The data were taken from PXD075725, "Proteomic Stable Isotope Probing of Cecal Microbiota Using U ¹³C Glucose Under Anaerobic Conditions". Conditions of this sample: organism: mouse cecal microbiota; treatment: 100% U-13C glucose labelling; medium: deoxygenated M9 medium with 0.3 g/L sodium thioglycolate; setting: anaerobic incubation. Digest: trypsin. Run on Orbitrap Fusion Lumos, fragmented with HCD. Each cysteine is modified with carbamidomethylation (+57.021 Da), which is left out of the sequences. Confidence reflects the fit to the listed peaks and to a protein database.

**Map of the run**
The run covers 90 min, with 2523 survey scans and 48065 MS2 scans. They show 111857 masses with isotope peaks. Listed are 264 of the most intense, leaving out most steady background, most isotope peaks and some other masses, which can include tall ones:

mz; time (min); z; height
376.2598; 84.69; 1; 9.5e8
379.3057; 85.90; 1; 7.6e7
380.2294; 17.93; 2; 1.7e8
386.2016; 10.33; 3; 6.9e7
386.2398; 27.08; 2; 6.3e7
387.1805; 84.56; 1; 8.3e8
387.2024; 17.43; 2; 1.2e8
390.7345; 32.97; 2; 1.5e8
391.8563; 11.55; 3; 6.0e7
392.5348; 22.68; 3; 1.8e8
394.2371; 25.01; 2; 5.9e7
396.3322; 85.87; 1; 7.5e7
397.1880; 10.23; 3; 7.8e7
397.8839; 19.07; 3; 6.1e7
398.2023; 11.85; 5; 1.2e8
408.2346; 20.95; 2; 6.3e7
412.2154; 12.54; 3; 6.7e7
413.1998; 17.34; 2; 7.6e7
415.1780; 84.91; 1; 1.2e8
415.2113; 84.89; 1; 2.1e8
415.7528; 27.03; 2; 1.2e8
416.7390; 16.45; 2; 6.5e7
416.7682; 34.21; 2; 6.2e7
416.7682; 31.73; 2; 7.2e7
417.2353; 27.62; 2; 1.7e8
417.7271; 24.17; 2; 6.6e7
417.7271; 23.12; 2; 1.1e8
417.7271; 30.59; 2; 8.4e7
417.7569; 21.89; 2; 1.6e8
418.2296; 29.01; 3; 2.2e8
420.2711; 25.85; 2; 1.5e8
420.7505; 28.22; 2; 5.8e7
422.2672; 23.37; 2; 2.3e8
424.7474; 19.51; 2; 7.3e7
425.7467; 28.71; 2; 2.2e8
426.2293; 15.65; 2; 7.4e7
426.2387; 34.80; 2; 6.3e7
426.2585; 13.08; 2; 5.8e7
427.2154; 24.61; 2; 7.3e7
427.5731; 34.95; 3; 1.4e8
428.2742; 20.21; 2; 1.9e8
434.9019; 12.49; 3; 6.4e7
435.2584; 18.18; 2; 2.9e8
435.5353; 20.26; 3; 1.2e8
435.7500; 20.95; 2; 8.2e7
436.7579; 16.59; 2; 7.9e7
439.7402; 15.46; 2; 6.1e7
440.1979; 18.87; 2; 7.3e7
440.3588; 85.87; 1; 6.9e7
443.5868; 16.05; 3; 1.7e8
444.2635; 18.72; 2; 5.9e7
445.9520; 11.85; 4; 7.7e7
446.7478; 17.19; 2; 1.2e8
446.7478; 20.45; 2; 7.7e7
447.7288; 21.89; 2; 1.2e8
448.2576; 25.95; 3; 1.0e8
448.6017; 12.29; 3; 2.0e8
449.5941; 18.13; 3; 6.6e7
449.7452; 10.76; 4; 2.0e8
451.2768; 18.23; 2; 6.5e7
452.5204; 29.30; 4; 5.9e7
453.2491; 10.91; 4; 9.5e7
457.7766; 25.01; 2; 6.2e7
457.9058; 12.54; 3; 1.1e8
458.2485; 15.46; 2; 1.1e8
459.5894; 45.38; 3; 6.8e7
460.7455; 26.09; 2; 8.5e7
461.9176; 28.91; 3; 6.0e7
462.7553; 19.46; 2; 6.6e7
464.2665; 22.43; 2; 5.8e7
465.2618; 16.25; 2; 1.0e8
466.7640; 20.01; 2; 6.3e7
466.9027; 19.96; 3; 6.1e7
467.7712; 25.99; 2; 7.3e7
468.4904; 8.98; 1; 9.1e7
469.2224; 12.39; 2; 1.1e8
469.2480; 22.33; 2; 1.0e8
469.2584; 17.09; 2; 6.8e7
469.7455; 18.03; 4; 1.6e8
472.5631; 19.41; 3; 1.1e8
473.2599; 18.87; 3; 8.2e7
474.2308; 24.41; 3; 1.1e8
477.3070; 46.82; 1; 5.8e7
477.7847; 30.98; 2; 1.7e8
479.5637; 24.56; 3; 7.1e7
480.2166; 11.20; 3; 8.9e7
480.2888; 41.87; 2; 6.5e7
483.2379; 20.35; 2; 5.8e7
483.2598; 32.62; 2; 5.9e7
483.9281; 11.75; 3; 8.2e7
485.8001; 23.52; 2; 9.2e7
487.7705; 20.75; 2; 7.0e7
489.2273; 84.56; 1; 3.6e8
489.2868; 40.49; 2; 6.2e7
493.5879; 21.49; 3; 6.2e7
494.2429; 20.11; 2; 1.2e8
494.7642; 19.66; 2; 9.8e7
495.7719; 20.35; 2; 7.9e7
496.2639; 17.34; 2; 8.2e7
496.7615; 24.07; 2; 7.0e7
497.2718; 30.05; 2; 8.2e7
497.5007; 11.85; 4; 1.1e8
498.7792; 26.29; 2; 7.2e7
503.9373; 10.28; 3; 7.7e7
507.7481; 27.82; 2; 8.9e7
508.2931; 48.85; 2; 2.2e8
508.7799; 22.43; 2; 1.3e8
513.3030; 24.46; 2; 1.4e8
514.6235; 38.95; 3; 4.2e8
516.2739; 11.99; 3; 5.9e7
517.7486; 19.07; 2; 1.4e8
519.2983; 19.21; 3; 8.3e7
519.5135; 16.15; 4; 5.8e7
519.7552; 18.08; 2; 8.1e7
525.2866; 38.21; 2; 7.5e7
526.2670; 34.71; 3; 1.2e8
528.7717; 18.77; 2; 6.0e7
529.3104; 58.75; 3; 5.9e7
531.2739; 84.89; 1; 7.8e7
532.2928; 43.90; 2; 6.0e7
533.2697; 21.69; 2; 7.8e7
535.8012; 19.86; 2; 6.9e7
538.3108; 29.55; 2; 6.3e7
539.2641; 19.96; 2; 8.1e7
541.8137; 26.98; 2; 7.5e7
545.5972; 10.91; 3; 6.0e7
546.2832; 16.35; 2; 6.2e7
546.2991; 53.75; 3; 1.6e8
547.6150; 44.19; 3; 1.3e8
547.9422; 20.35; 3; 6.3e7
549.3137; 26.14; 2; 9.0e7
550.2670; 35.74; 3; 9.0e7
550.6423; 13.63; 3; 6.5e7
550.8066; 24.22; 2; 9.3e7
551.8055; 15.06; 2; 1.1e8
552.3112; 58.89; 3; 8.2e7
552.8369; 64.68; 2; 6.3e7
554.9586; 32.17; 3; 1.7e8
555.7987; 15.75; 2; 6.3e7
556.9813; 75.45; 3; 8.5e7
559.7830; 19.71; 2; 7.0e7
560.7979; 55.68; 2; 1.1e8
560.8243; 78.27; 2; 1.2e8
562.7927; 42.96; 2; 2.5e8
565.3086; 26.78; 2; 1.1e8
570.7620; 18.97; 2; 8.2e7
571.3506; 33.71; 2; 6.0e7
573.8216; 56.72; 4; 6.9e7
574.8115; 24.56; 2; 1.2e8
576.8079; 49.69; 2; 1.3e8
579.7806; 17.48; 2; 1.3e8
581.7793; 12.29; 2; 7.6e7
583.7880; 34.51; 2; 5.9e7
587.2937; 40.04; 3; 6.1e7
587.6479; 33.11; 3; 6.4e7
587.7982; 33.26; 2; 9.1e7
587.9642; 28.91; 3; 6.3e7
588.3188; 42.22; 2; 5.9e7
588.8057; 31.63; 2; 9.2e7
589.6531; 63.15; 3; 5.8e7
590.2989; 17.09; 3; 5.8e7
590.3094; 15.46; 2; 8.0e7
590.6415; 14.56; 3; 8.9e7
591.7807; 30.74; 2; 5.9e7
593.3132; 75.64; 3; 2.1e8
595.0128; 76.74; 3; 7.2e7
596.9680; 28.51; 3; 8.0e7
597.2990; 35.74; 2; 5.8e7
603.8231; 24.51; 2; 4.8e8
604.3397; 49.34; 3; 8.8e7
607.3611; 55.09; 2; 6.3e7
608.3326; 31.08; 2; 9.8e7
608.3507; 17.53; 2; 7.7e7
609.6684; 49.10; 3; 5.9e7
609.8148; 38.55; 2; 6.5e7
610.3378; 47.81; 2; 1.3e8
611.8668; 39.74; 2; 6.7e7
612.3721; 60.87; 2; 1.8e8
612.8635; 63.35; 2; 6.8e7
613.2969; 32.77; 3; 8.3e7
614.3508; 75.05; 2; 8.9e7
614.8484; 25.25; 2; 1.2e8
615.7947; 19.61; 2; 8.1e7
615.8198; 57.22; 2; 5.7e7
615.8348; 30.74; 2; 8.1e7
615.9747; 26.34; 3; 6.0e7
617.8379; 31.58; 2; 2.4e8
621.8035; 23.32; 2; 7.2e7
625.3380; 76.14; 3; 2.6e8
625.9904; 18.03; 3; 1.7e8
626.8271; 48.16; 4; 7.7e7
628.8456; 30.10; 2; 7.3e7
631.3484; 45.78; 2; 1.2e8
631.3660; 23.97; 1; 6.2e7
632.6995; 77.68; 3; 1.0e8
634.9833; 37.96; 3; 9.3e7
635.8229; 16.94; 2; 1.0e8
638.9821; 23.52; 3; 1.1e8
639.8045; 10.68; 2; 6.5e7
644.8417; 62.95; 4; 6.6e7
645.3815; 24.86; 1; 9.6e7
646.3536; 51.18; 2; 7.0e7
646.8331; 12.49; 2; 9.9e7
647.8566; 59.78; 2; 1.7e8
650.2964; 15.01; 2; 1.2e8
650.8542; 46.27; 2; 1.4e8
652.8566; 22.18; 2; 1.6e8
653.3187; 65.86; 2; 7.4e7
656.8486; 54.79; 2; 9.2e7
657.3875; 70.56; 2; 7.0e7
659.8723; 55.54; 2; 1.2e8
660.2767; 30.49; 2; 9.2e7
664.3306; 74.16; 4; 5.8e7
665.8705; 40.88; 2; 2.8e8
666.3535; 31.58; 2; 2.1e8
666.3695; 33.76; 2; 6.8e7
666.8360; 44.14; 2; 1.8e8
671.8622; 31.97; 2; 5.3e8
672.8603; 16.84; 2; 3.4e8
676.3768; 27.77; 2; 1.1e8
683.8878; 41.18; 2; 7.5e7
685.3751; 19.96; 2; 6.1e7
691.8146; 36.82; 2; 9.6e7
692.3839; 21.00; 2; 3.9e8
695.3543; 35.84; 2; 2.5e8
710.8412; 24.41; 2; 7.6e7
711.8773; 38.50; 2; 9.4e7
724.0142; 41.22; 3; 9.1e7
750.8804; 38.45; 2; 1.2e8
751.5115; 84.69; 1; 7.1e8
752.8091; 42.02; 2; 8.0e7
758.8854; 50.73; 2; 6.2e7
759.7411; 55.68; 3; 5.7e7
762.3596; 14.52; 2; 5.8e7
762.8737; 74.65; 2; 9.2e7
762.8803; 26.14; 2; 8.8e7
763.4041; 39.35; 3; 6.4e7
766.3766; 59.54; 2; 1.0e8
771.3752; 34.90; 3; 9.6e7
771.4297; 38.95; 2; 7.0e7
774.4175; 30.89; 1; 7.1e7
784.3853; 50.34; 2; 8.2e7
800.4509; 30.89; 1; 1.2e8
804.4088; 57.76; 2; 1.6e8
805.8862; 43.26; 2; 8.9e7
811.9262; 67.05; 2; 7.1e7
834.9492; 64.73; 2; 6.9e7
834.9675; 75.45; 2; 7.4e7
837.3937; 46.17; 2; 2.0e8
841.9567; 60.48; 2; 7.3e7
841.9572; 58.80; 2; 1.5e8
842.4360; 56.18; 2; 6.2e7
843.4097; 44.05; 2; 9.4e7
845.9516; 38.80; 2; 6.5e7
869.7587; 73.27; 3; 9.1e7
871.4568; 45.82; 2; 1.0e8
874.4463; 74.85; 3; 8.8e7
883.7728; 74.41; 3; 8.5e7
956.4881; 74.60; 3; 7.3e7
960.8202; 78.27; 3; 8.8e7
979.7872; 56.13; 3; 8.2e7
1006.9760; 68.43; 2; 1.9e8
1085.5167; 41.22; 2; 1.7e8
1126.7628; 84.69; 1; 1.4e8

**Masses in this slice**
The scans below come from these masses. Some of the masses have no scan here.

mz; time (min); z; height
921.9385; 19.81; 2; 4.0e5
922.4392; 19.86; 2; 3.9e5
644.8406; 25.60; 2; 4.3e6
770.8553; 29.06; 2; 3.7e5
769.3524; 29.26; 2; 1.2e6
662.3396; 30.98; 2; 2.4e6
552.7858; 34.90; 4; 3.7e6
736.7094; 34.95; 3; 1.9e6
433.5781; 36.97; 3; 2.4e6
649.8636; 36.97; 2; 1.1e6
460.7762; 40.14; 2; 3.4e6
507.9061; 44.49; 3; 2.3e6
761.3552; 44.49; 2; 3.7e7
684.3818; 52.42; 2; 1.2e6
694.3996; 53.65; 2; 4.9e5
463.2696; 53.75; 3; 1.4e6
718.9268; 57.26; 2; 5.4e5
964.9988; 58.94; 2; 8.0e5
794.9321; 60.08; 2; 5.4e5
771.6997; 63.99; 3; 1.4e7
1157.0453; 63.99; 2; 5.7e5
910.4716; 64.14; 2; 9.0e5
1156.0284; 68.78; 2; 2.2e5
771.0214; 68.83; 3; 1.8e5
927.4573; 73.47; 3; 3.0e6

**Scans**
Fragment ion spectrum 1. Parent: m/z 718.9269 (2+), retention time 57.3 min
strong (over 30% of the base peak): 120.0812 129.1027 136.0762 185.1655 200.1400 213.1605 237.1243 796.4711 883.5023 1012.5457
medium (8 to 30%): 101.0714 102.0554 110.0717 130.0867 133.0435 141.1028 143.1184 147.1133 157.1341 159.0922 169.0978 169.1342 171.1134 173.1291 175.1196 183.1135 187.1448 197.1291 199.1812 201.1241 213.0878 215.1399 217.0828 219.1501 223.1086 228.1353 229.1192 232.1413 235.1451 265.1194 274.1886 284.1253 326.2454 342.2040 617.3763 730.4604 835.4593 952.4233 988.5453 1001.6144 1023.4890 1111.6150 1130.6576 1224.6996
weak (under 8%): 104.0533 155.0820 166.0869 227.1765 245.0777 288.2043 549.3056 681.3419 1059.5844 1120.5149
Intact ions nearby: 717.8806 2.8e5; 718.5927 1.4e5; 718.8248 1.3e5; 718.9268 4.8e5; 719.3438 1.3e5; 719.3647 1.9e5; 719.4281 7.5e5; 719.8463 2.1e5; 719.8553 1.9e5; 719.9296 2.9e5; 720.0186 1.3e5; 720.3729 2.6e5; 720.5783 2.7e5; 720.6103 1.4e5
Ions assigned: 175.1196 is y1 +R, 288.2043 is y2 +L, 796.4711 is y7, 883.5023 is y8 +S, 1012.5457 is y9 +E, 1111.6150 is y10 +V, 1224.6996 is y11 +L, 213.1605 is b2 +LV, 326.2454 is b3 +L, 185.1655 is a2, 342.2040 is internal-LVE, 102.0554 is immonium E
Best hit: LVLVESPSNPLLR [high]

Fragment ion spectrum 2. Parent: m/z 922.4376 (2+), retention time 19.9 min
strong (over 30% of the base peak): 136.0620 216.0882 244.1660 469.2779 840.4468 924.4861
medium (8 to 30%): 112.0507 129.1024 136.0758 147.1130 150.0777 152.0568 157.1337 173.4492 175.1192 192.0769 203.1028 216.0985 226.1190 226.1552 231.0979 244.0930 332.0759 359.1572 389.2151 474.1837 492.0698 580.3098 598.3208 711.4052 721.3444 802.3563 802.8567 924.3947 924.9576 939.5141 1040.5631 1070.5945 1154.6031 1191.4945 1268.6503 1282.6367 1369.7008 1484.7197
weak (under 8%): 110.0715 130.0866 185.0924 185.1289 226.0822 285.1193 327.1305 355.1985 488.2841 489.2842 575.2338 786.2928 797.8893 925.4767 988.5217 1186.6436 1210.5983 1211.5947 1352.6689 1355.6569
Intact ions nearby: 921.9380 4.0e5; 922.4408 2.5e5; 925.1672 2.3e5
Ions assigned: 147.1130 is y1 +K, 244.1660 is y2 +P, 469.2779 is y4 +PQ, 598.3208 is y5 +E, 711.4052 is y6 +L, 840.4468 is y7 +E, 939.5141 is y8 +V, 1040.5631 is y9 +T, 1154.6031 is y10 +N, 1268.6503 is y11 +N, 1369.7008 is y12 +T, 1484.7197 is y13 +D, 231.0979 is b2 +TE, 359.1572 is b3 +Q, 474.1837 is b4 +D, 575.2338 is b5 +T, 129.1024 is y1-H2O, 130.0866 is y1-NH3, 226.1552 is y2-H2O, 355.1985 is y3-NH3, 580.3098 is y5-H2O, 1352.6689 is y12-NH3, 797.8893 is y14-H2O(2+), 786.2928 is b7-NH3, 203.1028 is a2, 216.0985 is internal-TN, 226.1190 is internal-PQ, 244.0930 is internal-QD
Best hit: TEQDTNNTVELEPQPK with an M+1 precursor [high]

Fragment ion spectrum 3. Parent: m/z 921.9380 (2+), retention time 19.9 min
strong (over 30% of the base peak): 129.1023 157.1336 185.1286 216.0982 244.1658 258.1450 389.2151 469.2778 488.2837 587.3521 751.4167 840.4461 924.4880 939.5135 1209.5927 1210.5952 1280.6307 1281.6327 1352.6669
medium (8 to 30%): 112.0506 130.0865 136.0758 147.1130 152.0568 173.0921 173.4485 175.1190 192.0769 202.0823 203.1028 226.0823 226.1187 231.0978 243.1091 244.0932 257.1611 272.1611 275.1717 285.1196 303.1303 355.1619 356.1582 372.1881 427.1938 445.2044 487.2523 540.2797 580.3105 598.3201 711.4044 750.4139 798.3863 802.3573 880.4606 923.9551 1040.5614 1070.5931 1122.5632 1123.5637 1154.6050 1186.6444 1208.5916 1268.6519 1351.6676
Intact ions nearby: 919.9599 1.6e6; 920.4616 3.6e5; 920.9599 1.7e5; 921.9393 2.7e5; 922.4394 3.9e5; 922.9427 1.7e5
Ions assigned: 147.1130 is y1 +K, 244.1658 is y2 +P, 469.2778 is y4 +PQ, 598.3201 is y5 +E, 711.4044 is y6 +L, 840.4461 is y7 +E, 939.5135 is y8 +V, 1040.5614 is y9 +T, 1154.6050 is y10 +N, 1268.6519 is y11 +N, 231.0978 is b2 +TE, 129.1023 is y1-H2O, 130.0865 is y1-NH3, 580.3105 is y5-H2O, 1352.6669 is y12-NH3, 798.3863 is y14-NH3(2+), 203.1028 is a2, 355.1619 is internal-EPQ
Best hit: TEQDTNNTVELEPQPK [high]

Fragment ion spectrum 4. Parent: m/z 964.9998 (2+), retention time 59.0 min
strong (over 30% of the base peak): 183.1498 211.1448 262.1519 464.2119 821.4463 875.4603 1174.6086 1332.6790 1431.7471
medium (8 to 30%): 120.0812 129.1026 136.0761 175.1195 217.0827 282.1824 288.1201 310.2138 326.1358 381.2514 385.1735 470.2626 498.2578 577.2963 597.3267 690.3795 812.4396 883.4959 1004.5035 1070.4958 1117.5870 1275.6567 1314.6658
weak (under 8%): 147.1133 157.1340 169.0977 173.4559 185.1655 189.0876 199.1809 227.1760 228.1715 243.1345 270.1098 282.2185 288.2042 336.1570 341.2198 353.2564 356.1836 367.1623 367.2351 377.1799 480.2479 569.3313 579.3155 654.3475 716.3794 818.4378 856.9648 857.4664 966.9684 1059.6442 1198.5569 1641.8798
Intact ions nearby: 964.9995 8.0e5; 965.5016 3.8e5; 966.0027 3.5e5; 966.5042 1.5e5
Ions assigned: 175.1195 is y1 +R, 262.1519 is y2 +S, 377.1799 is y3 +D, 464.2119 is y4 +S, 577.2963 is y5 +I, 690.3795 is y6 +L, 818.4378 is y7 +Q, 875.4603 is y8 +G, 1004.5035 is y9 +E, 1117.5870 is y10 +L, 1174.6086 is y11 +G, 1275.6567 is y12 +T, 1332.6790 is y13 +G, 1431.7471 is y14 +V, 716.3794 is y14(2+), 1641.8798 is y16 +PI, 821.4463 is y16(2+), 856.9648 is y17(2+) +A, 217.0827 is b2 +SE, 288.1201 is b3 +A, 385.1735 is b4 +P, 498.2578 is b5 +I, 597.3267 is b6 +V, 654.3475 is b7 +G, 1314.6658 is y13-H2O, 812.4396 is y16-H2O(2+), 270.1098 is b3-H2O, 367.1623 is b4-H2O, 480.2479 is b5-H2O, 579.3155 is b6-H2O, 189.0876 is a2, 470.2626 is a5, 569.3313 is a6, 169.0977 is internal-AP, 183.1498 is internal-PI-CO, 199.1809 is internal-LI-CO, 211.1448 is internal-PI, 227.1760 is internal-LI, 243.1345 is internal-LE, 282.1824 is internal-API, 310.2138 is internal-PIV, 367.2351 is internal-PIVG, 381.2514 is internal-APIV, 857.4664 is y17(2+) isotope
Best hit: SEAPIVGTGLEGQLISDSR [medium]

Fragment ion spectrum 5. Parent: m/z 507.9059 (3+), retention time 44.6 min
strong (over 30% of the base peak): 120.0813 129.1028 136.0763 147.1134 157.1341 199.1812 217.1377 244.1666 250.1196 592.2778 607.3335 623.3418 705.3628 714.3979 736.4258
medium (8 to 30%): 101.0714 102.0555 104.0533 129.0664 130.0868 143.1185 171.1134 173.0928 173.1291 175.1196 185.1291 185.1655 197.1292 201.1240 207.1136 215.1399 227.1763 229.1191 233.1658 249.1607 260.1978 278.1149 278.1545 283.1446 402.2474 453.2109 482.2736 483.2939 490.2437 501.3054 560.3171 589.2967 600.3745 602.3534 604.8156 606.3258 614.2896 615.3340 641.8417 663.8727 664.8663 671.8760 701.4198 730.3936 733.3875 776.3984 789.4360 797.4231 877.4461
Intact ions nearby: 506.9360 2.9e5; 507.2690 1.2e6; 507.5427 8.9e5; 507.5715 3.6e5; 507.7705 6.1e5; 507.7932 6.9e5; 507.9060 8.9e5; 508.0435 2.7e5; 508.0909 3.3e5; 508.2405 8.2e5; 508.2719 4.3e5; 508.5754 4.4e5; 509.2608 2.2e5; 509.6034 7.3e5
Ions assigned: 147.1134 is y1 +K, 278.1545 is y2 +M, 592.2778 is y5 +NEA, 705.3628 is y6 +I, 776.3984 is y7 +A, 877.4461 is y8 +T, 129.0664 is b2 +GA, 129.1028 is y1-H2O, 130.0868 is y1-NH3, 101.0714 is a2, 102.0555 is immonium E, 104.0533 is immonium M
Best hit: GALDCGATAINEAMK [high]

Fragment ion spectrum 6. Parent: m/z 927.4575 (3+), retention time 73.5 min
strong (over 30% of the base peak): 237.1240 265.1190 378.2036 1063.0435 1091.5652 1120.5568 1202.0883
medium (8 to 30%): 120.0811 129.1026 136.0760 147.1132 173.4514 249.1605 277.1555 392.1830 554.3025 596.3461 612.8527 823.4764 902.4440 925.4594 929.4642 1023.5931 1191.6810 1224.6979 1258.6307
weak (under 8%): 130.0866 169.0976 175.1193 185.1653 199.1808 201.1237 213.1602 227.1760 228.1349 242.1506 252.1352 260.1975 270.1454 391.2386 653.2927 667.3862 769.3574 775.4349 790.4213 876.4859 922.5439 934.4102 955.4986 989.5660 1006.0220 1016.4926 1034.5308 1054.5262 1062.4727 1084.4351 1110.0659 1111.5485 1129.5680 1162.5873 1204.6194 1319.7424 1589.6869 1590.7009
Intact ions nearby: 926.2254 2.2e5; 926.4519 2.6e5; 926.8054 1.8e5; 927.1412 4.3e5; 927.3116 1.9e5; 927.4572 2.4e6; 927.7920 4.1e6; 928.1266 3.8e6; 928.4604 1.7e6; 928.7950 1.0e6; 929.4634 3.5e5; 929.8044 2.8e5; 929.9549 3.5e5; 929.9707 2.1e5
Ions assigned: 147.1132 is y1 +K, 260.1975 is y2 +L, 391.2386 is y3 +M, 554.3025 is y4 +Y, 667.3862 is y5 +I, 823.4764 is y7 +GV, 922.5439 is y8 +V, 1023.5931 is y9 +T, 1191.6810 is y11 +PA, 596.3461 is y11(2+), 1319.7424 is y12 +Q, 955.4986 is y17(2+), 1006.0220 is y18(2+) +T, 1034.5308 is y19(2+) +G, 1063.0435 is y20(2+) +G, 1120.5568 is y21(2+) +D, 1202.0883 is y22(2+) +Y, 1258.6307 is y23(2+) +L, 265.1190 is b2 +TY, 378.2036 is b3 +L, 1589.6869 is b14, 129.1026 is y1-H2O, 130.0866 is y1-NH3, 1054.5262 is y20-NH3(2+), 1111.5485 is y21-H2O(2+), 237.1240 is a2, 169.0976 is internal-PA, 185.1653 is internal-VI-CO, 201.1237 is internal-TV, 213.1602 is internal-VI, 249.1605 is internal-YL-CO, 252.1352 is internal-PAT-H2O, 270.1454 is internal-PAT, 277.1555 is internal-YL, 392.1830 is internal-LYD, 120.0811 is immonium F, 136.0760 is immonium Y, 1590.7009 is b14 isotope
Best hit: TYLYDGGTGDRFDQPATVGVIYMLK [high]

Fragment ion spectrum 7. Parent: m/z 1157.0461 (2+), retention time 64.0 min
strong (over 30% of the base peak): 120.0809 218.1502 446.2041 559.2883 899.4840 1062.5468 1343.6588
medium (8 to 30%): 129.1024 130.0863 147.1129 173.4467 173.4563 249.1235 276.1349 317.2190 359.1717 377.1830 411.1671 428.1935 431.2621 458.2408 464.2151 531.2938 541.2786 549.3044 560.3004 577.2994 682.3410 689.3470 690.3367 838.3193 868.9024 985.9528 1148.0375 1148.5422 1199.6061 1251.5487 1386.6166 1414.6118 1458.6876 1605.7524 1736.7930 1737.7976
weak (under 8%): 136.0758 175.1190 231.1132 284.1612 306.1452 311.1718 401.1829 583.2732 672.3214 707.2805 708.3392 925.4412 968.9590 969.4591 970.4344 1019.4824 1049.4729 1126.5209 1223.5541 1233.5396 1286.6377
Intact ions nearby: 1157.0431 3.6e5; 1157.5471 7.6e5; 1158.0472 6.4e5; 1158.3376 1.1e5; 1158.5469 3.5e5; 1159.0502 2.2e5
Ions assigned: 147.1129 is y1 +K, 218.1502 is y2 +A, 317.2190 is y3 +V, 431.2621 is y4 +N, 560.3004 is y5 +E, 689.3470 is y6 +E, 899.4840 is y8 +PI, 1062.5468 is y9 +Y, 1199.6061 is y10 +H, 1286.6377 is y11 +S, 1343.6588 is y12 +G, 1458.6876 is y13 +D, 1605.7524 is y14 +F, 1736.7930 is y15 +M, 868.9024 is y15(2+), 925.4412 is y16(2+) +I, 968.9590 is y17(2+) +S, 1019.4824 is y18(2+) +T, 276.1349 is b3 +AGF, 377.1830 is b4 +T, 464.2151 is b5 +S, 577.2994 is b6 +I, 708.3392 is b7 +M, 970.4344 is b9 +FD, 1251.5487 is b12 +GSH, 1414.6118 is b13 +Y, 129.1024 is y1-H2O, 130.0863 is y1-NH3, 359.1717 is b4-H2O, 446.2041 is b5-H2O, 559.2883 is b6-H2O, 1233.5396 is b12-H2O, 549.3044 is a6, 1223.5541 is a12, 1386.6166 is a13, 1148.0375 is p-H2O(2+), 1148.5422 is p-NH3(2+), 231.1132 is internal-FT-H2O, 249.1235 is internal-FT, 306.1452 is internal-GFT, 583.2732 is internal-PIEEN, 682.3410 is internal-PIEENV, 120.0809 is immonium F, 136.0758 is immonium Y, 969.4591 is y17(2+) isotope, 1737.7976 is y15 isotope
Best hit: AGFTSIMFDGSHYPIEENVAK [high]

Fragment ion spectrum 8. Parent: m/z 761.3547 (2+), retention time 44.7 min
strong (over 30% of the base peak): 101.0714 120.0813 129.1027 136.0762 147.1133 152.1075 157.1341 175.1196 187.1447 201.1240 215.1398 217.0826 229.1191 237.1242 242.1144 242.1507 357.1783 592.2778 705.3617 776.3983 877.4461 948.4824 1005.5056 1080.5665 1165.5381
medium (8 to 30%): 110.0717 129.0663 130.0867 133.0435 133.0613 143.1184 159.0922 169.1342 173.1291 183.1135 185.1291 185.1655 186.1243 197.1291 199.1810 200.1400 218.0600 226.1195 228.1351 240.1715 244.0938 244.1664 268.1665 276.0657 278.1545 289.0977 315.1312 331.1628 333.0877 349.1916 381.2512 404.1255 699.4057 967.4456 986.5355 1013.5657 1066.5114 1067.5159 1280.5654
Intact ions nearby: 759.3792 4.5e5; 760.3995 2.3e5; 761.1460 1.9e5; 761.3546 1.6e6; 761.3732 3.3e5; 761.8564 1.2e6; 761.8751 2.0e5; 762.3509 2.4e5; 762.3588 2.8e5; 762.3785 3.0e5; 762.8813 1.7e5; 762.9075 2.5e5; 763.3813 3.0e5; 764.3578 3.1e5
Same neutral mass as scan 5, in a different charge state and at about the same time. Shared peaks include that scan's b2, y1, y2, y5, y6, y7 and y8.
Ions assigned: 147.1133 is y1 +K, 278.1545 is y2 +M, 349.1916 is y3 +A, 592.2778 is y5 +NE, 705.3617 is y6 +I, 776.3983 is y7 +A, 877.4461 is y8 +T, 948.4824 is y9 +A, 1005.5056 is y10 +G, 1165.5381 is y11 +C, 1280.5654 is y12 +D, 129.0663 is b2 +GA, 242.1507 is b3 +L, 357.1783 is b4 +D, 129.1027 is y1-H2O, 130.0867 is y1-NH3, 101.0714 is a2, 289.0977 is internal-CGA, 315.1312 is internal-NEA, 333.0877 is internal-DCG, 404.1255 is internal-DCGA, 133.0435 is immonium C(cam)
Best hit: GALDCGATAINEAMK [high]

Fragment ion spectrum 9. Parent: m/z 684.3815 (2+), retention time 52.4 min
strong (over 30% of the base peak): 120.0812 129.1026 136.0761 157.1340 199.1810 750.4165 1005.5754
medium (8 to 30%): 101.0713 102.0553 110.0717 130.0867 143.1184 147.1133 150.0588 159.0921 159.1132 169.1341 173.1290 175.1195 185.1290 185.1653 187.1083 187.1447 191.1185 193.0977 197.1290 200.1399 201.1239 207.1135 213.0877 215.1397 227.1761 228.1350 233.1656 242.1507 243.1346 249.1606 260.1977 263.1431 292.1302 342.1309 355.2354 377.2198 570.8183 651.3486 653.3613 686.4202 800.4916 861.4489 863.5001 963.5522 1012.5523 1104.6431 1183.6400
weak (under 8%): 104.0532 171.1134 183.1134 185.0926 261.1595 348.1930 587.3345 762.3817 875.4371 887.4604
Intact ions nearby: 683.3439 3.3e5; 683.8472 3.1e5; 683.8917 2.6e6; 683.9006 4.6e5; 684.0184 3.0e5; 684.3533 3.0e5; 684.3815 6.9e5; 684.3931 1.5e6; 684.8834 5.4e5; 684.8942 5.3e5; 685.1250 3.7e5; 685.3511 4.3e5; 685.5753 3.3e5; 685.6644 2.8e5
Ions assigned: 147.1133 is y1 +K, 260.1977 is y2 +I, 800.4916 is y8, 963.5522 is y9 +Y, 1183.6400 is y11 +GY, 185.1290 is b2 +IA, 242.1507 is b3 +G, 129.1026 is y1-H2O, 130.0867 is y1-NH3, 157.1340 is a2, 292.1302 is internal-AGY, 355.2354 is internal-AGLI, 102.0553 is immonium E, 136.0761 is immonium Y
Best hit: IAGYYGEAGLIIK [high]

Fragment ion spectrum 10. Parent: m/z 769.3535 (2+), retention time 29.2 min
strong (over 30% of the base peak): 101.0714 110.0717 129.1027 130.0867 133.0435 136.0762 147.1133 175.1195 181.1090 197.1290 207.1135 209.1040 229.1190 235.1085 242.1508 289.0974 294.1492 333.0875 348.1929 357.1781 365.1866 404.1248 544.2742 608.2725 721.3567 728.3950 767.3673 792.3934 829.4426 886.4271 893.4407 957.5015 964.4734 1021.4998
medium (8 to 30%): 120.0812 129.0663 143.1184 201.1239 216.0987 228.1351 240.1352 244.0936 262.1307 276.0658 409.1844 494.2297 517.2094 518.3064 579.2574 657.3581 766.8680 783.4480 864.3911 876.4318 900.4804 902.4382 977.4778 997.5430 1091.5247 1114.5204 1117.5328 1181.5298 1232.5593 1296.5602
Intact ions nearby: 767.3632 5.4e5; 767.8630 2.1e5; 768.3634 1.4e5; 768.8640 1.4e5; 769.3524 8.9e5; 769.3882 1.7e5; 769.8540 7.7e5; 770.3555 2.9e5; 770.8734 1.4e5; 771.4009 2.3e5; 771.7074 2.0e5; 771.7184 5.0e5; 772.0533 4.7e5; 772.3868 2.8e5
Relative to scan 5, this peptide measures about 16.00 Da heavier. Shared peaks include scan 5's b2 and y1. Shifted by that mass: scan 5's y2 to 294.1492, y5 to 608.2725, y6 to 721.3567, y7 to 792.3934, y8 to 893.4407.
Ions assigned: 147.1133 is y1 +K, 294.1492 is y2 +M(+15.99), 365.1866 is y3 +A, 494.2297 is y4 +E, 608.2725 is y5 +N, 721.3567 is y6 +I, 792.3934 is y7 +A, 893.4407 is y8 +T, 964.4734 is y9 +A, 1021.4998 is y10 +G, 1181.5298 is y11 +C, 1296.5602 is y12 +D, 129.0663 is b2 +GA, 242.1508 is b3 +L, 357.1781 is b4 +D, 517.2094 is b5 +C, 129.1027 is y1-H2O, 130.0867 is y1-NH3, 544.2742 is y5-CH4SO, 657.3581 is y6-CH4SO, 728.3950 is y7-CH4SO, 829.4426 is y8-CH4SO, 900.4804 is y9-CH4SO, 957.5015 is y10-CH4SO, 1117.5328 is y11-CH4SO, 1232.5593 is y12-CH4SO, 101.0714 is a2, 289.0974 is internal-CGA, 333.0875 is internal-DCG, 404.1248 is internal-DCGA, 133.0435 is immonium C(cam)
Best hit: GALDCGATAINEAM(+15.99)K [high]

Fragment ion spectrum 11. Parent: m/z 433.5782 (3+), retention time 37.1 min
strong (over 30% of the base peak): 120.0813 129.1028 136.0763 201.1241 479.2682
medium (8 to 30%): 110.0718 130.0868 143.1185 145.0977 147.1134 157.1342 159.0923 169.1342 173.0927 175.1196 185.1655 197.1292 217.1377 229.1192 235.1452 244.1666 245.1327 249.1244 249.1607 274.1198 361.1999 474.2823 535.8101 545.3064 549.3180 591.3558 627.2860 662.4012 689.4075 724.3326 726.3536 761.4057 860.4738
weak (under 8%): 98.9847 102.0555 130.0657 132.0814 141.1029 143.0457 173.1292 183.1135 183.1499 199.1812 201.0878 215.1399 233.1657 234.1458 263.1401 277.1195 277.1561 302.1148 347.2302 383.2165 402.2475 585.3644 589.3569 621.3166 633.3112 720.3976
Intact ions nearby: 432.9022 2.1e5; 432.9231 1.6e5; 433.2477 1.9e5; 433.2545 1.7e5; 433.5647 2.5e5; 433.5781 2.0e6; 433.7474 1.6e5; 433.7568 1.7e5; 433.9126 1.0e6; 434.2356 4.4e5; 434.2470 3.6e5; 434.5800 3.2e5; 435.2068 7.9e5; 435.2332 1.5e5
Ions assigned: 147.1134 is y1 +K, 633.3112 is y5, 761.4057 is y6 +K, 860.4738 is y7 +V, 479.2682 is y8(2+) +P, 535.8101 is y9(2+) +L, 229.1192 is b2 +DI, 129.1028 is y1-H2O, 130.0868 is y1-NH3, 201.1241 is a2, 102.0555 is immonium E
Best hit: DILPVKDELEK [high]

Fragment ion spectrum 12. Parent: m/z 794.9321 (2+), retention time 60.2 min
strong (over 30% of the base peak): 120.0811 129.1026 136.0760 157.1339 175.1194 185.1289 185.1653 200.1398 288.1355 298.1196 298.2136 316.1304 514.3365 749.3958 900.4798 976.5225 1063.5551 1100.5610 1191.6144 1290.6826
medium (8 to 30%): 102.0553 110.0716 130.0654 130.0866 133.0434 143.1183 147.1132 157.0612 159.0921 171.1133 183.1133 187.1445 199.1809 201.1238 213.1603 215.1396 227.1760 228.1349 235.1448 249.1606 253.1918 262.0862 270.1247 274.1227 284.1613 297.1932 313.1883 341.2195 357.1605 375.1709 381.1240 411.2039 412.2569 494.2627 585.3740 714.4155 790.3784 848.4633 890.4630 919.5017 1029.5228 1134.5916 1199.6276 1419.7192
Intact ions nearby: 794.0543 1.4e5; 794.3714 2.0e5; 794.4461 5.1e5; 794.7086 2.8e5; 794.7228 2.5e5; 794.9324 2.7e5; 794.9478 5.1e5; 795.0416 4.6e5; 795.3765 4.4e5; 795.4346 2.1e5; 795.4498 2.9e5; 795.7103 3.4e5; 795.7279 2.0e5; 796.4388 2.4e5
Ions assigned: no ion series assigned
Best hit: none found

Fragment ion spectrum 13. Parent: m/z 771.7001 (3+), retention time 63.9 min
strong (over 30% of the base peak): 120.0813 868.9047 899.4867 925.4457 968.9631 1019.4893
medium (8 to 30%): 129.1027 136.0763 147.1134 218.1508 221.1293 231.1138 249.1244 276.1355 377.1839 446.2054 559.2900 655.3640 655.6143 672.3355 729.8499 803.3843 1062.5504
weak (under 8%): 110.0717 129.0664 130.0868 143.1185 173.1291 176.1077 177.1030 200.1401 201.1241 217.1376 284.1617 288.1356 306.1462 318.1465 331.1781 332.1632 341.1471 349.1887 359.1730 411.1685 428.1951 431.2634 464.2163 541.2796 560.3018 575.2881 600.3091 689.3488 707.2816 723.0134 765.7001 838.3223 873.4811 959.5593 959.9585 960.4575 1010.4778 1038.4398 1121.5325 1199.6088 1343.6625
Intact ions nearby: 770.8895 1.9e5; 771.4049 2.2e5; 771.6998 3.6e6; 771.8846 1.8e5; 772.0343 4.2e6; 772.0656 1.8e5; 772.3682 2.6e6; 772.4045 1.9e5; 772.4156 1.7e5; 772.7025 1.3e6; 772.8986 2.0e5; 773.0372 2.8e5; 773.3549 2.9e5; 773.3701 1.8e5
The same neutral mass as scan 7, at another charge and at about the same time. Shared peaks include that scan's y8, y9, y10, y12, y15(2+), y16(2+), y17(2+) and y18(2+).
Ions assigned: 147.1134 is y1 +K, 218.1508 is y2 +A, 431.2634 is y4 +NV, 560.3018 is y5 +E, 689.3488 is y6 +E, 899.4867 is y8 +PI, 1062.5504 is y9 +Y, 1199.6088 is y10 +H, 600.3091 is y10(2+), 1343.6625 is y12 +GS, 672.3355 is y12(2+), 729.8499 is y13(2+) +D, 803.3843 is y14(2+) +F, 868.9047 is y15(2+) +M, 925.4457 is y16(2+) +I, 968.9631 is y17(2+) +S, 1019.4893 is y18(2+) +T, 1121.5325 is y20(2+) +GF, 129.0664 is b2 +AG, 276.1355 is b3 +F, 377.1839 is b4 +T, 464.2163 is b5 +S, 129.1027 is y1-H2O, 130.0868 is y1-NH3, 200.1401 is y2-H2O, 201.1241 is y2-NH3, 959.9585 is y17-H2O(2+), 960.4575 is y17-NH3(2+), 1010.4778 is y18-H2O(2+), 359.1730 is b4-H2O, 446.2054 is b5-H2O, 559.2900 is b6-H2O, 349.1887 is a4, 765.7001 is p-H2O(3+), 221.1293 is internal-FT-CO, 231.1138 is internal-FT-H2O, 249.1244 is internal-FT, 288.1356 is internal-GFT-H2O, 306.1462 is internal-GFT, 332.1632 is internal-SIM, 110.0717 is immonium H, 120.0813 is immonium F, 136.0763 is immonium Y
Best hit: AGFTSIMFDGSHYPIEENVAK [high]

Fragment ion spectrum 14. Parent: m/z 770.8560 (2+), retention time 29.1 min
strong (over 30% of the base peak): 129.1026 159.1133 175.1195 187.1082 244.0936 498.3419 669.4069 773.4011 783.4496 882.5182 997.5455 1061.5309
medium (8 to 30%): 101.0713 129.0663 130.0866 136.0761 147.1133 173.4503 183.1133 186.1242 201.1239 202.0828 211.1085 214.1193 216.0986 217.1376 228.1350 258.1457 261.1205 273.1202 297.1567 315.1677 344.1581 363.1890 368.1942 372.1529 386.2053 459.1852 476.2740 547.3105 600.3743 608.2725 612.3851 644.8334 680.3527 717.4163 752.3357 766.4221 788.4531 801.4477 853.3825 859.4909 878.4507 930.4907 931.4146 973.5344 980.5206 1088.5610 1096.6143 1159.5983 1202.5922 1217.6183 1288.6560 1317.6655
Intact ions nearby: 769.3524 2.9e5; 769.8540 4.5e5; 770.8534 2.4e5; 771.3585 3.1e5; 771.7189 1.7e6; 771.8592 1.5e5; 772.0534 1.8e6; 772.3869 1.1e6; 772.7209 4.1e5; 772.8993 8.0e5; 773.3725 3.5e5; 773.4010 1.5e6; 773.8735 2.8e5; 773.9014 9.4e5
Ions assigned: 147.1133 is y1 +K, 608.2725 is y5, 129.0663 is b2 +GA, 129.1026 is y1-H2O, 130.0866 is y1-NH3, 101.0713 is a2
Best hit: GALDCGATAINEAM(+15.99)K with an M+3 precursor [very low]

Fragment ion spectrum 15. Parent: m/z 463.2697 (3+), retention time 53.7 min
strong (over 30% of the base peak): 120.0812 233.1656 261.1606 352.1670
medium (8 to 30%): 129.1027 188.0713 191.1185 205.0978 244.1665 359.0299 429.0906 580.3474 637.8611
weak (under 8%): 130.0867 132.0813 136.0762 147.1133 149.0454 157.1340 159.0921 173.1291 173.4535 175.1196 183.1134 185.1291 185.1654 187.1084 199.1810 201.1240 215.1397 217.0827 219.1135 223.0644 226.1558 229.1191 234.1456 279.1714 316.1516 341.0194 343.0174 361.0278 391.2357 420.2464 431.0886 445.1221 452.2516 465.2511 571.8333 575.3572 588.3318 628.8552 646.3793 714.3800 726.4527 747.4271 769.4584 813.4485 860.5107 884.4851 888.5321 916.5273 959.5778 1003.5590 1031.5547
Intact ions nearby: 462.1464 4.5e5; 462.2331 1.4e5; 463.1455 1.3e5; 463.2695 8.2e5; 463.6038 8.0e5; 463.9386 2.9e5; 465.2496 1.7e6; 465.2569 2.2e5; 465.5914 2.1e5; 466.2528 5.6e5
Ions assigned: 147.1133 is y1 +K, 244.1665 is y2 +P, 391.2357 is y3 +F, 575.3572 is y5 +IA, 580.3474 is y10(2+), 637.8611 is y11(2+) +D, 229.1191 is b2 +LD, 714.3800 is b6, 813.4485 is b7 +V, 129.1027 is y1-H2O, 130.0867 is y1-NH3, 226.1558 is y2-H2O, 571.8333 is y10-NH3(2+), 628.8552 is y11-H2O(2+), 201.1240 is a2, 120.0812 is immonium F
Best hit: LDTIRDVIAFPK [high]

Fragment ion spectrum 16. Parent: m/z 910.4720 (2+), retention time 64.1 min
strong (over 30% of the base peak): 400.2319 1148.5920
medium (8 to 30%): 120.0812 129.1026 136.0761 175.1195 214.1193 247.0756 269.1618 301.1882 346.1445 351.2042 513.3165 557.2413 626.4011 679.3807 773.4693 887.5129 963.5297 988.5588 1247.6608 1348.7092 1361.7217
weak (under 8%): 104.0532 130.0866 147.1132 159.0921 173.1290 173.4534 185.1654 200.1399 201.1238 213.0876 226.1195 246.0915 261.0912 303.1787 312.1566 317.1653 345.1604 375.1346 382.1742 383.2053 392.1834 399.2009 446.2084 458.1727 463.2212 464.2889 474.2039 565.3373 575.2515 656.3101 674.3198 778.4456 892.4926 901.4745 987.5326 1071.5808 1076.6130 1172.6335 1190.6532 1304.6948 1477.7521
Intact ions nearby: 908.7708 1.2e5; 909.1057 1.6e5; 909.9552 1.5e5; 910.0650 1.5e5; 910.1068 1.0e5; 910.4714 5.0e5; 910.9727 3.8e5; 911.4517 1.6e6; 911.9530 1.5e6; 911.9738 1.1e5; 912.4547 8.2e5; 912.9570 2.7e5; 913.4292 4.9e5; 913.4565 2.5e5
Ions assigned: 147.1132 is y1 +K, 464.2889 is y4 +VAF, 565.3373 is y5 +T, 679.3807 is y6 +N, 778.4456 is y7 +V, 892.4926 is y8 +N, 963.5297 is y9 +A, 1076.6130 is y10 +I, 1190.6532 is y11 +N, 1304.6948 is y12 +N, 1361.7217 is y13 +G, 247.0756 is b2 +MD, 346.1445 is b3 +V, 129.1026 is y1-H2O, 130.0866 is y1-NH3, 901.4745 is p-H2O(2+), 399.2009 is internal-IGNN, 104.0532 is immonium M, 120.0812 is immonium F
Best hit: MDVIGNNIANVNTVAFK [high]
Looks chimeric with: VGGMETVCTNFLLPGAR (2+), giving 175.1195 is y1, 214.1193 is b3, 303.1787 is y3, 345.1604 is b4, 400.2319 is y4, 474.2039 is b5, 513.3165 is y5, 575.2515 is b6, 626.4011 is y6, 674.3198 is b7, 773.4693 is y7, 887.5129 is y8, 988.5588 is y9, 1148.5920 is y10, 1247.6608 is y11, 1348.7092 is y12, 1477.7521 is y13

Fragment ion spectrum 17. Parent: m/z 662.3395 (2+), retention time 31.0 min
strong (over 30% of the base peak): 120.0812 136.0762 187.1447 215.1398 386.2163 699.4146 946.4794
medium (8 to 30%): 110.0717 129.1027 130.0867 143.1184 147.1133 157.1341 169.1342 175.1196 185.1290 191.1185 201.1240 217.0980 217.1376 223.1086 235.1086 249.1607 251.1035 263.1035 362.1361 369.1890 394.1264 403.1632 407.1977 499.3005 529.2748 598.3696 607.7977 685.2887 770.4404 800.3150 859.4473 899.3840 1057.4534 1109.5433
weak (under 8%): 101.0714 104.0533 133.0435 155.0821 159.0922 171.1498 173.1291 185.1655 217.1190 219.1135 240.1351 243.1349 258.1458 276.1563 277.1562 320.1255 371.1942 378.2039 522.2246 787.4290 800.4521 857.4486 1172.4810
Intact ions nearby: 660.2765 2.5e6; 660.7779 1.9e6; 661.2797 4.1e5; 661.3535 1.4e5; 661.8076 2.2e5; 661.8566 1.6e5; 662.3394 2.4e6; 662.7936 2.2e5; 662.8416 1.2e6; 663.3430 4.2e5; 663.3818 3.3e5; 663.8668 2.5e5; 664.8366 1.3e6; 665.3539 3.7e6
Ions assigned: 175.1196 is y1 +R, 386.2163 is y3 +PN, 499.3005 is y4 +I, 598.3696 is y5 +V, 699.4146 is y6 +T, 859.4473 is y7 +C, 946.4794 is y8 +S, 1109.5433 is y9 +Y, 215.1398 is b2 +TL, 378.2039 is b3 +Y, 369.1890 is y3-NH3, 187.1447 is a2, 173.1291 is internal-TV-CO, 201.1240 is internal-TV, 223.1086 is internal-YS-CO, 249.1607 is internal-LY-CO, 251.1035 is internal-YS, 277.1562 is internal-LY, 133.0435 is immonium C(cam), 136.0762 is immonium Y
Best hit: TLYSCTVIPNR [high]

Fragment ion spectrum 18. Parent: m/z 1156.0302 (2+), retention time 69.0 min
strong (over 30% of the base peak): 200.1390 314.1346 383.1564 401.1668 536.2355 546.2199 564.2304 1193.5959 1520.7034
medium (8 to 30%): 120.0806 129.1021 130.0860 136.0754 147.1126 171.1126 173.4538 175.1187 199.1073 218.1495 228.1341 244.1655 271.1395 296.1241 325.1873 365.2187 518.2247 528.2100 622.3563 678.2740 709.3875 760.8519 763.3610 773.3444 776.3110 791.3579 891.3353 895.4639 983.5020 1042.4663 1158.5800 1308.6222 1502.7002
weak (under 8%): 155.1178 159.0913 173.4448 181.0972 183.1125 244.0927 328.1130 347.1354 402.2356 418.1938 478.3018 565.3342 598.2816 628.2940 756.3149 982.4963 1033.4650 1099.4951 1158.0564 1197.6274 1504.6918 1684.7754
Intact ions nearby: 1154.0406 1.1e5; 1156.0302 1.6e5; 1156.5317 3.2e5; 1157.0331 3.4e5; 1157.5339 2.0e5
Ions assigned: 147.1126 is y1 +K, 218.1495 is y2 +A, 365.2187 is y3 +F, 478.3018 is y4 +L, 565.3342 is y5 +S, 622.3563 is y6 +G, 709.3875 is y7 +S, 895.4639 is y8 +W, 982.4963 is y9 +S, 1193.5959 is y11 +PN, 1308.6222 is y12 +D, 1520.7034 is y14 +PD, 760.8519 is y14(2+), 1042.4663 is y19(2+), 228.1341 is b2 +NL, 325.1873 is b3 +P, 628.2940 is b6 +TDS, 791.3579 is b7 +Y, 129.1021 is y1-H2O, 130.0860 is y1-NH3, 1502.7002 is y14-H2O, 1033.4650 is y19-H2O(2+), 773.3444 is b7-H2O, 200.1390 is a2, 763.3610 is a7, 171.1126 is internal-PT-CO, 181.0972 is internal-PT-H2O, 199.1073 is internal-PT, 296.1241 is internal-PTD-H2O, 314.1346 is internal-PTD, 328.1130 is internal-PDD, 401.1668 is internal-PTDS, 564.2304 is internal-PTDSY, 120.0806 is immonium F, 136.0754 is immonium Y, 159.0913 is immonium W
Best hit: NLPTDSYPDDPNSWSGSLFAK [high]

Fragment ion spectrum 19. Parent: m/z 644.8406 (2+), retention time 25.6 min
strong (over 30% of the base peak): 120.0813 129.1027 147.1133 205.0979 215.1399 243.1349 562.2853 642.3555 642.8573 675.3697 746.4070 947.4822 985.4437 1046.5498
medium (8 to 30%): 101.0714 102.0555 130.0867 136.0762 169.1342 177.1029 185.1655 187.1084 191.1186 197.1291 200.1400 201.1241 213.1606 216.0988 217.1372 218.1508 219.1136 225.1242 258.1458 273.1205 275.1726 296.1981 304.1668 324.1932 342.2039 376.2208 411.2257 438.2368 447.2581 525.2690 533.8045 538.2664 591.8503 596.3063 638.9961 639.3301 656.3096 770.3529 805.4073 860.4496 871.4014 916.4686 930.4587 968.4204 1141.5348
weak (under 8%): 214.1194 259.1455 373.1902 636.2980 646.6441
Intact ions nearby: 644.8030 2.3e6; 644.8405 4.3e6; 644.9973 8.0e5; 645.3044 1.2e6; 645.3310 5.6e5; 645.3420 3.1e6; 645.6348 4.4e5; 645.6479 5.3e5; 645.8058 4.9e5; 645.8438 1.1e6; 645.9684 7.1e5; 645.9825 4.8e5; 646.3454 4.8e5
Ions assigned: 147.1133 is y1 +K, 275.1726 is y2 +Q, 376.2208 is y3 +T, 447.2581 is y4 +A, 562.2853 is y5 +D, 675.3697 is y6 +I, 746.4070 is y7 +A, 860.4496 is y8 +N, 947.4822 is y9 +S, 1046.5498 is y10 +V, 243.1349 is b2 +EL, 342.2039 is b3 +V, 129.1027 is y1-H2O, 130.0867 is y1-NH3, 258.1458 is y2-NH3, 930.4587 is y9-NH3, 225.1242 is b2-H2O, 324.1932 is b3-H2O, 411.2257 is b4-H2O, 525.2690 is b5-H2O, 596.3063 is b6-H2O, 102.0555 is a1, 215.1399 is a2, 185.1655 is internal-LV-CO, 187.1084 is internal-VS, 213.1606 is internal-LV, 273.1205 is internal-SNA, 101.0714 is immonium Q
Best hit: ELVSNAIDATQK [high]
Looks chimeric with: FGVNTNMSYQK (2+), giving 205.0979 is b2, 304.1668 is b3, 438.2368 is y3, 656.3096 is y5, 770.3529 is y6, 871.4014 is y7, 985.4437 is y8, 1141.5348 is y10

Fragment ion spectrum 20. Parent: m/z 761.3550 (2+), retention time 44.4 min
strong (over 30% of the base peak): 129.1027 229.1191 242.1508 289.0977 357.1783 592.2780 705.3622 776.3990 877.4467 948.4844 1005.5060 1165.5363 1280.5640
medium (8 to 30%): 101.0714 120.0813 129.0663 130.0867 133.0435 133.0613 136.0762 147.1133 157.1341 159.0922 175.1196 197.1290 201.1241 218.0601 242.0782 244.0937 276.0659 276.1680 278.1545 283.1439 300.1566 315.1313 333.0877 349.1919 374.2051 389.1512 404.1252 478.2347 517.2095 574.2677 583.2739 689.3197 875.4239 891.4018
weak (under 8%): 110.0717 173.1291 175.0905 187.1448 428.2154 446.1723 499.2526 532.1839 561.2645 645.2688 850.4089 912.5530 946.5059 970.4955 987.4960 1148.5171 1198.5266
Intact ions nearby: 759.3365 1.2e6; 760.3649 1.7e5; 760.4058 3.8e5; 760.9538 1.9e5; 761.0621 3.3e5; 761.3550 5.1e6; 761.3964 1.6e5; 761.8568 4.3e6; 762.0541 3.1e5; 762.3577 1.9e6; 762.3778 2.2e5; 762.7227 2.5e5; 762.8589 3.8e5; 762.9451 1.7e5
Same neutral mass as scan 5, in a different charge state and at about the same time. Shared peaks include scan 5's b2, y1, y2, y5, y6, y7 and y8.
Ions assigned: 147.1133 is y1 +K, 278.1545 is y2 +M, 349.1919 is y3 +A, 478.2347 is y4 +E, 592.2780 is y5 +N, 705.3622 is y6 +I, 776.3990 is y7 +A, 877.4467 is y8 +T, 948.4844 is y9 +A, 1005.5060 is y10 +G, 1165.5363 is y11 +C, 583.2739 is y11(2+), 1280.5640 is y12 +D, 129.0663 is b2 +GA, 242.1508 is b3 +L, 357.1783 is b4 +D, 517.2095 is b5 +C, 645.2688 is b7 +GA, 129.1027 is y1-H2O, 130.0867 is y1-NH3, 574.2677 is y5-H2O, 987.4960 is y10-H2O, 1148.5171 is y11-NH3, 101.0714 is a2, 201.1241 is internal-LD-CO, 218.0601 is internal-CG, 229.1191 is internal-LD, 244.0937 is internal-NE, 276.0659 is internal-DC, 289.0977 is internal-CGA, 300.1566 is internal-ALD, 315.1313 is internal-NEA, 333.0877 is internal-DCG, 389.1512 is internal-LDC, 404.1252 is internal-DCGA, 428.2154 is internal-AINE, 446.1723 is internal-LDCG, 133.0435 is immonium C(cam)
Best hit: GALDCGATAINEAMK [high]

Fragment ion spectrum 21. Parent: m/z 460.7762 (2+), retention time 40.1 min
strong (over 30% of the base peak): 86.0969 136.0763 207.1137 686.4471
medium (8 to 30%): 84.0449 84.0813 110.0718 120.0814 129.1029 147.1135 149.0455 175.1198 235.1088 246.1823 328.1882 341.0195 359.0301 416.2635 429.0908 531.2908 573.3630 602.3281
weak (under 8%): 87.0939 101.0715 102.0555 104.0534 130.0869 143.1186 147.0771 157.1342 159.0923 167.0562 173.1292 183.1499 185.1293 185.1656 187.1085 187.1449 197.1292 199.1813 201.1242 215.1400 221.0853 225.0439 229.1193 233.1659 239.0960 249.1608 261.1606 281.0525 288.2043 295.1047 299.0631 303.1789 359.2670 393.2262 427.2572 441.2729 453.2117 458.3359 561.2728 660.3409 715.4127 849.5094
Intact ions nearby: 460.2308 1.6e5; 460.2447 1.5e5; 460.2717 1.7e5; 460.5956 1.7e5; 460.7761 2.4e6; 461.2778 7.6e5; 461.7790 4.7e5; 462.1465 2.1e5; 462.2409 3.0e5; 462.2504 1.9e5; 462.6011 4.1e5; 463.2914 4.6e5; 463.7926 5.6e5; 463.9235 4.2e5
Ions assigned: 147.1135 is y1 +K, 246.1823 is y2 +V, 359.2670 is y3 +I, 458.3359 is y4 +V, 573.3630 is y5 +D, 686.4471 is y6 +L, 849.5094 is y7 +Y, 235.1088 is b2 +AY, 129.1029 is y1-H2O, 130.0869 is y1-NH3, 207.1137 is a2, 201.1242 is internal-LD-CO, 229.1193 is internal-LD, 328.1882 is internal-LDV, 427.2572 is internal-DVIV, 441.2729 is internal-LDVI, 84.0813 is immonium K-NH3, 86.0969 is immonium L/I, 136.0763 is immonium Y
Best hit: AYLDVIVK [high]

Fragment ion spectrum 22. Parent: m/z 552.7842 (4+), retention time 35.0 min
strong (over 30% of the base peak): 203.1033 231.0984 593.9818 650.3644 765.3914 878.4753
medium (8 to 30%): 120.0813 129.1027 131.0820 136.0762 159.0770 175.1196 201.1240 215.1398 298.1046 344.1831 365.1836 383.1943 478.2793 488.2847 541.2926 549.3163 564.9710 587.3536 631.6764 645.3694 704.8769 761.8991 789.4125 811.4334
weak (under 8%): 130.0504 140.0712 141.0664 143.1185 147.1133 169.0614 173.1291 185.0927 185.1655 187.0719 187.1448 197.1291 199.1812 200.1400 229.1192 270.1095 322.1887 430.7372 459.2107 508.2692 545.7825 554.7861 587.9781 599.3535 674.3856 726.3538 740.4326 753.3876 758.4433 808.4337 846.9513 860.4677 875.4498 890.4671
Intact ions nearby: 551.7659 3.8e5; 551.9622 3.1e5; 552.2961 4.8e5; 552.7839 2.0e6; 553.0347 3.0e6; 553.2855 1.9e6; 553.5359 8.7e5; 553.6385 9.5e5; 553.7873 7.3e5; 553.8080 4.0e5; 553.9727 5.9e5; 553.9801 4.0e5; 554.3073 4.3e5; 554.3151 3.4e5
Ions assigned: 175.1196 is y1 +R, 488.2847 is y4 +EAI, 587.3536 is y5 +V, 704.8769 is y12(2+), 761.8991 is y13(2+) +N, 508.2692 is y13(3+), 811.4334 is y14(2+) +V, 541.2926 is y14(3+), 846.9513 is y15(2+) +A, 564.9710 is y15(3+), 890.4671 is y16(2+) +S, 593.9818 is y16(3+), 631.6764 is y17(3+) +I, 187.0719 is b2 +EG, 753.3876 is y13-NH3(2+), 169.0614 is b2-H2O, 298.1046 is b3-H2O, 159.0770 is a2, 136.0762 is immonium Y
Best hit: EGEISAVNGKEYTDKVEAIR [high]

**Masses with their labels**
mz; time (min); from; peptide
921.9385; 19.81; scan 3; TEQDTNNTVELEPQPK
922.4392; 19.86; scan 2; TEQDTNNTVELEPQPK with an M+1 precursor
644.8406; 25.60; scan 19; ELVSNAIDATQK
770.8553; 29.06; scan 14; GALDCGATAINEAM(+15.99)K with an M+3 precursor (only a guess)
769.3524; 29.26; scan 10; GALDCGATAINEAM(+15.99)K
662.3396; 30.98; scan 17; TLYSCTVIPNR
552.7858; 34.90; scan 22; EGEISAVNGKEYTDKVEAIR
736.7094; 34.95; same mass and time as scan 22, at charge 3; EGEISAVNGKEYTDKVEAIR
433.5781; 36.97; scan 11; DILPVKDELEK
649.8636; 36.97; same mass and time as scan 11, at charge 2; DILPVKDELEK
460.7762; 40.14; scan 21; AYLDVIVK
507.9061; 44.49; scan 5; GALDCGATAINEAMK
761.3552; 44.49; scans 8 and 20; GALDCGATAINEAMK
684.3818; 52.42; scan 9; IAGYYGEAGLIIK
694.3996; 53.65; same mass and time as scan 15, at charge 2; LDTIRDVIAFPK
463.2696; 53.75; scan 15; LDTIRDVIAFPK
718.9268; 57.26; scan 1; LVLVESPSNPLLR
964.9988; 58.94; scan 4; SEAPIVGTGLEGQLISDSR (uncertain)
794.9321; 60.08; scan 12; unknown
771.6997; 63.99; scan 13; AGFTSIMFDGSHYPIEENVAK
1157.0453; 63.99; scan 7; AGFTSIMFDGSHYPIEENVAK
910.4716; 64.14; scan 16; MDVIGNNIANVNTVAFK
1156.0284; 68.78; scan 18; NLPTDSYPDDPNSWSGSLFAK
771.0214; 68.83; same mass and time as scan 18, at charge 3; NLPTDSYPDDPNSWSGSLFAK
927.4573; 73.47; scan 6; TYLYDGGTGDRFDQPATVGVIYMLK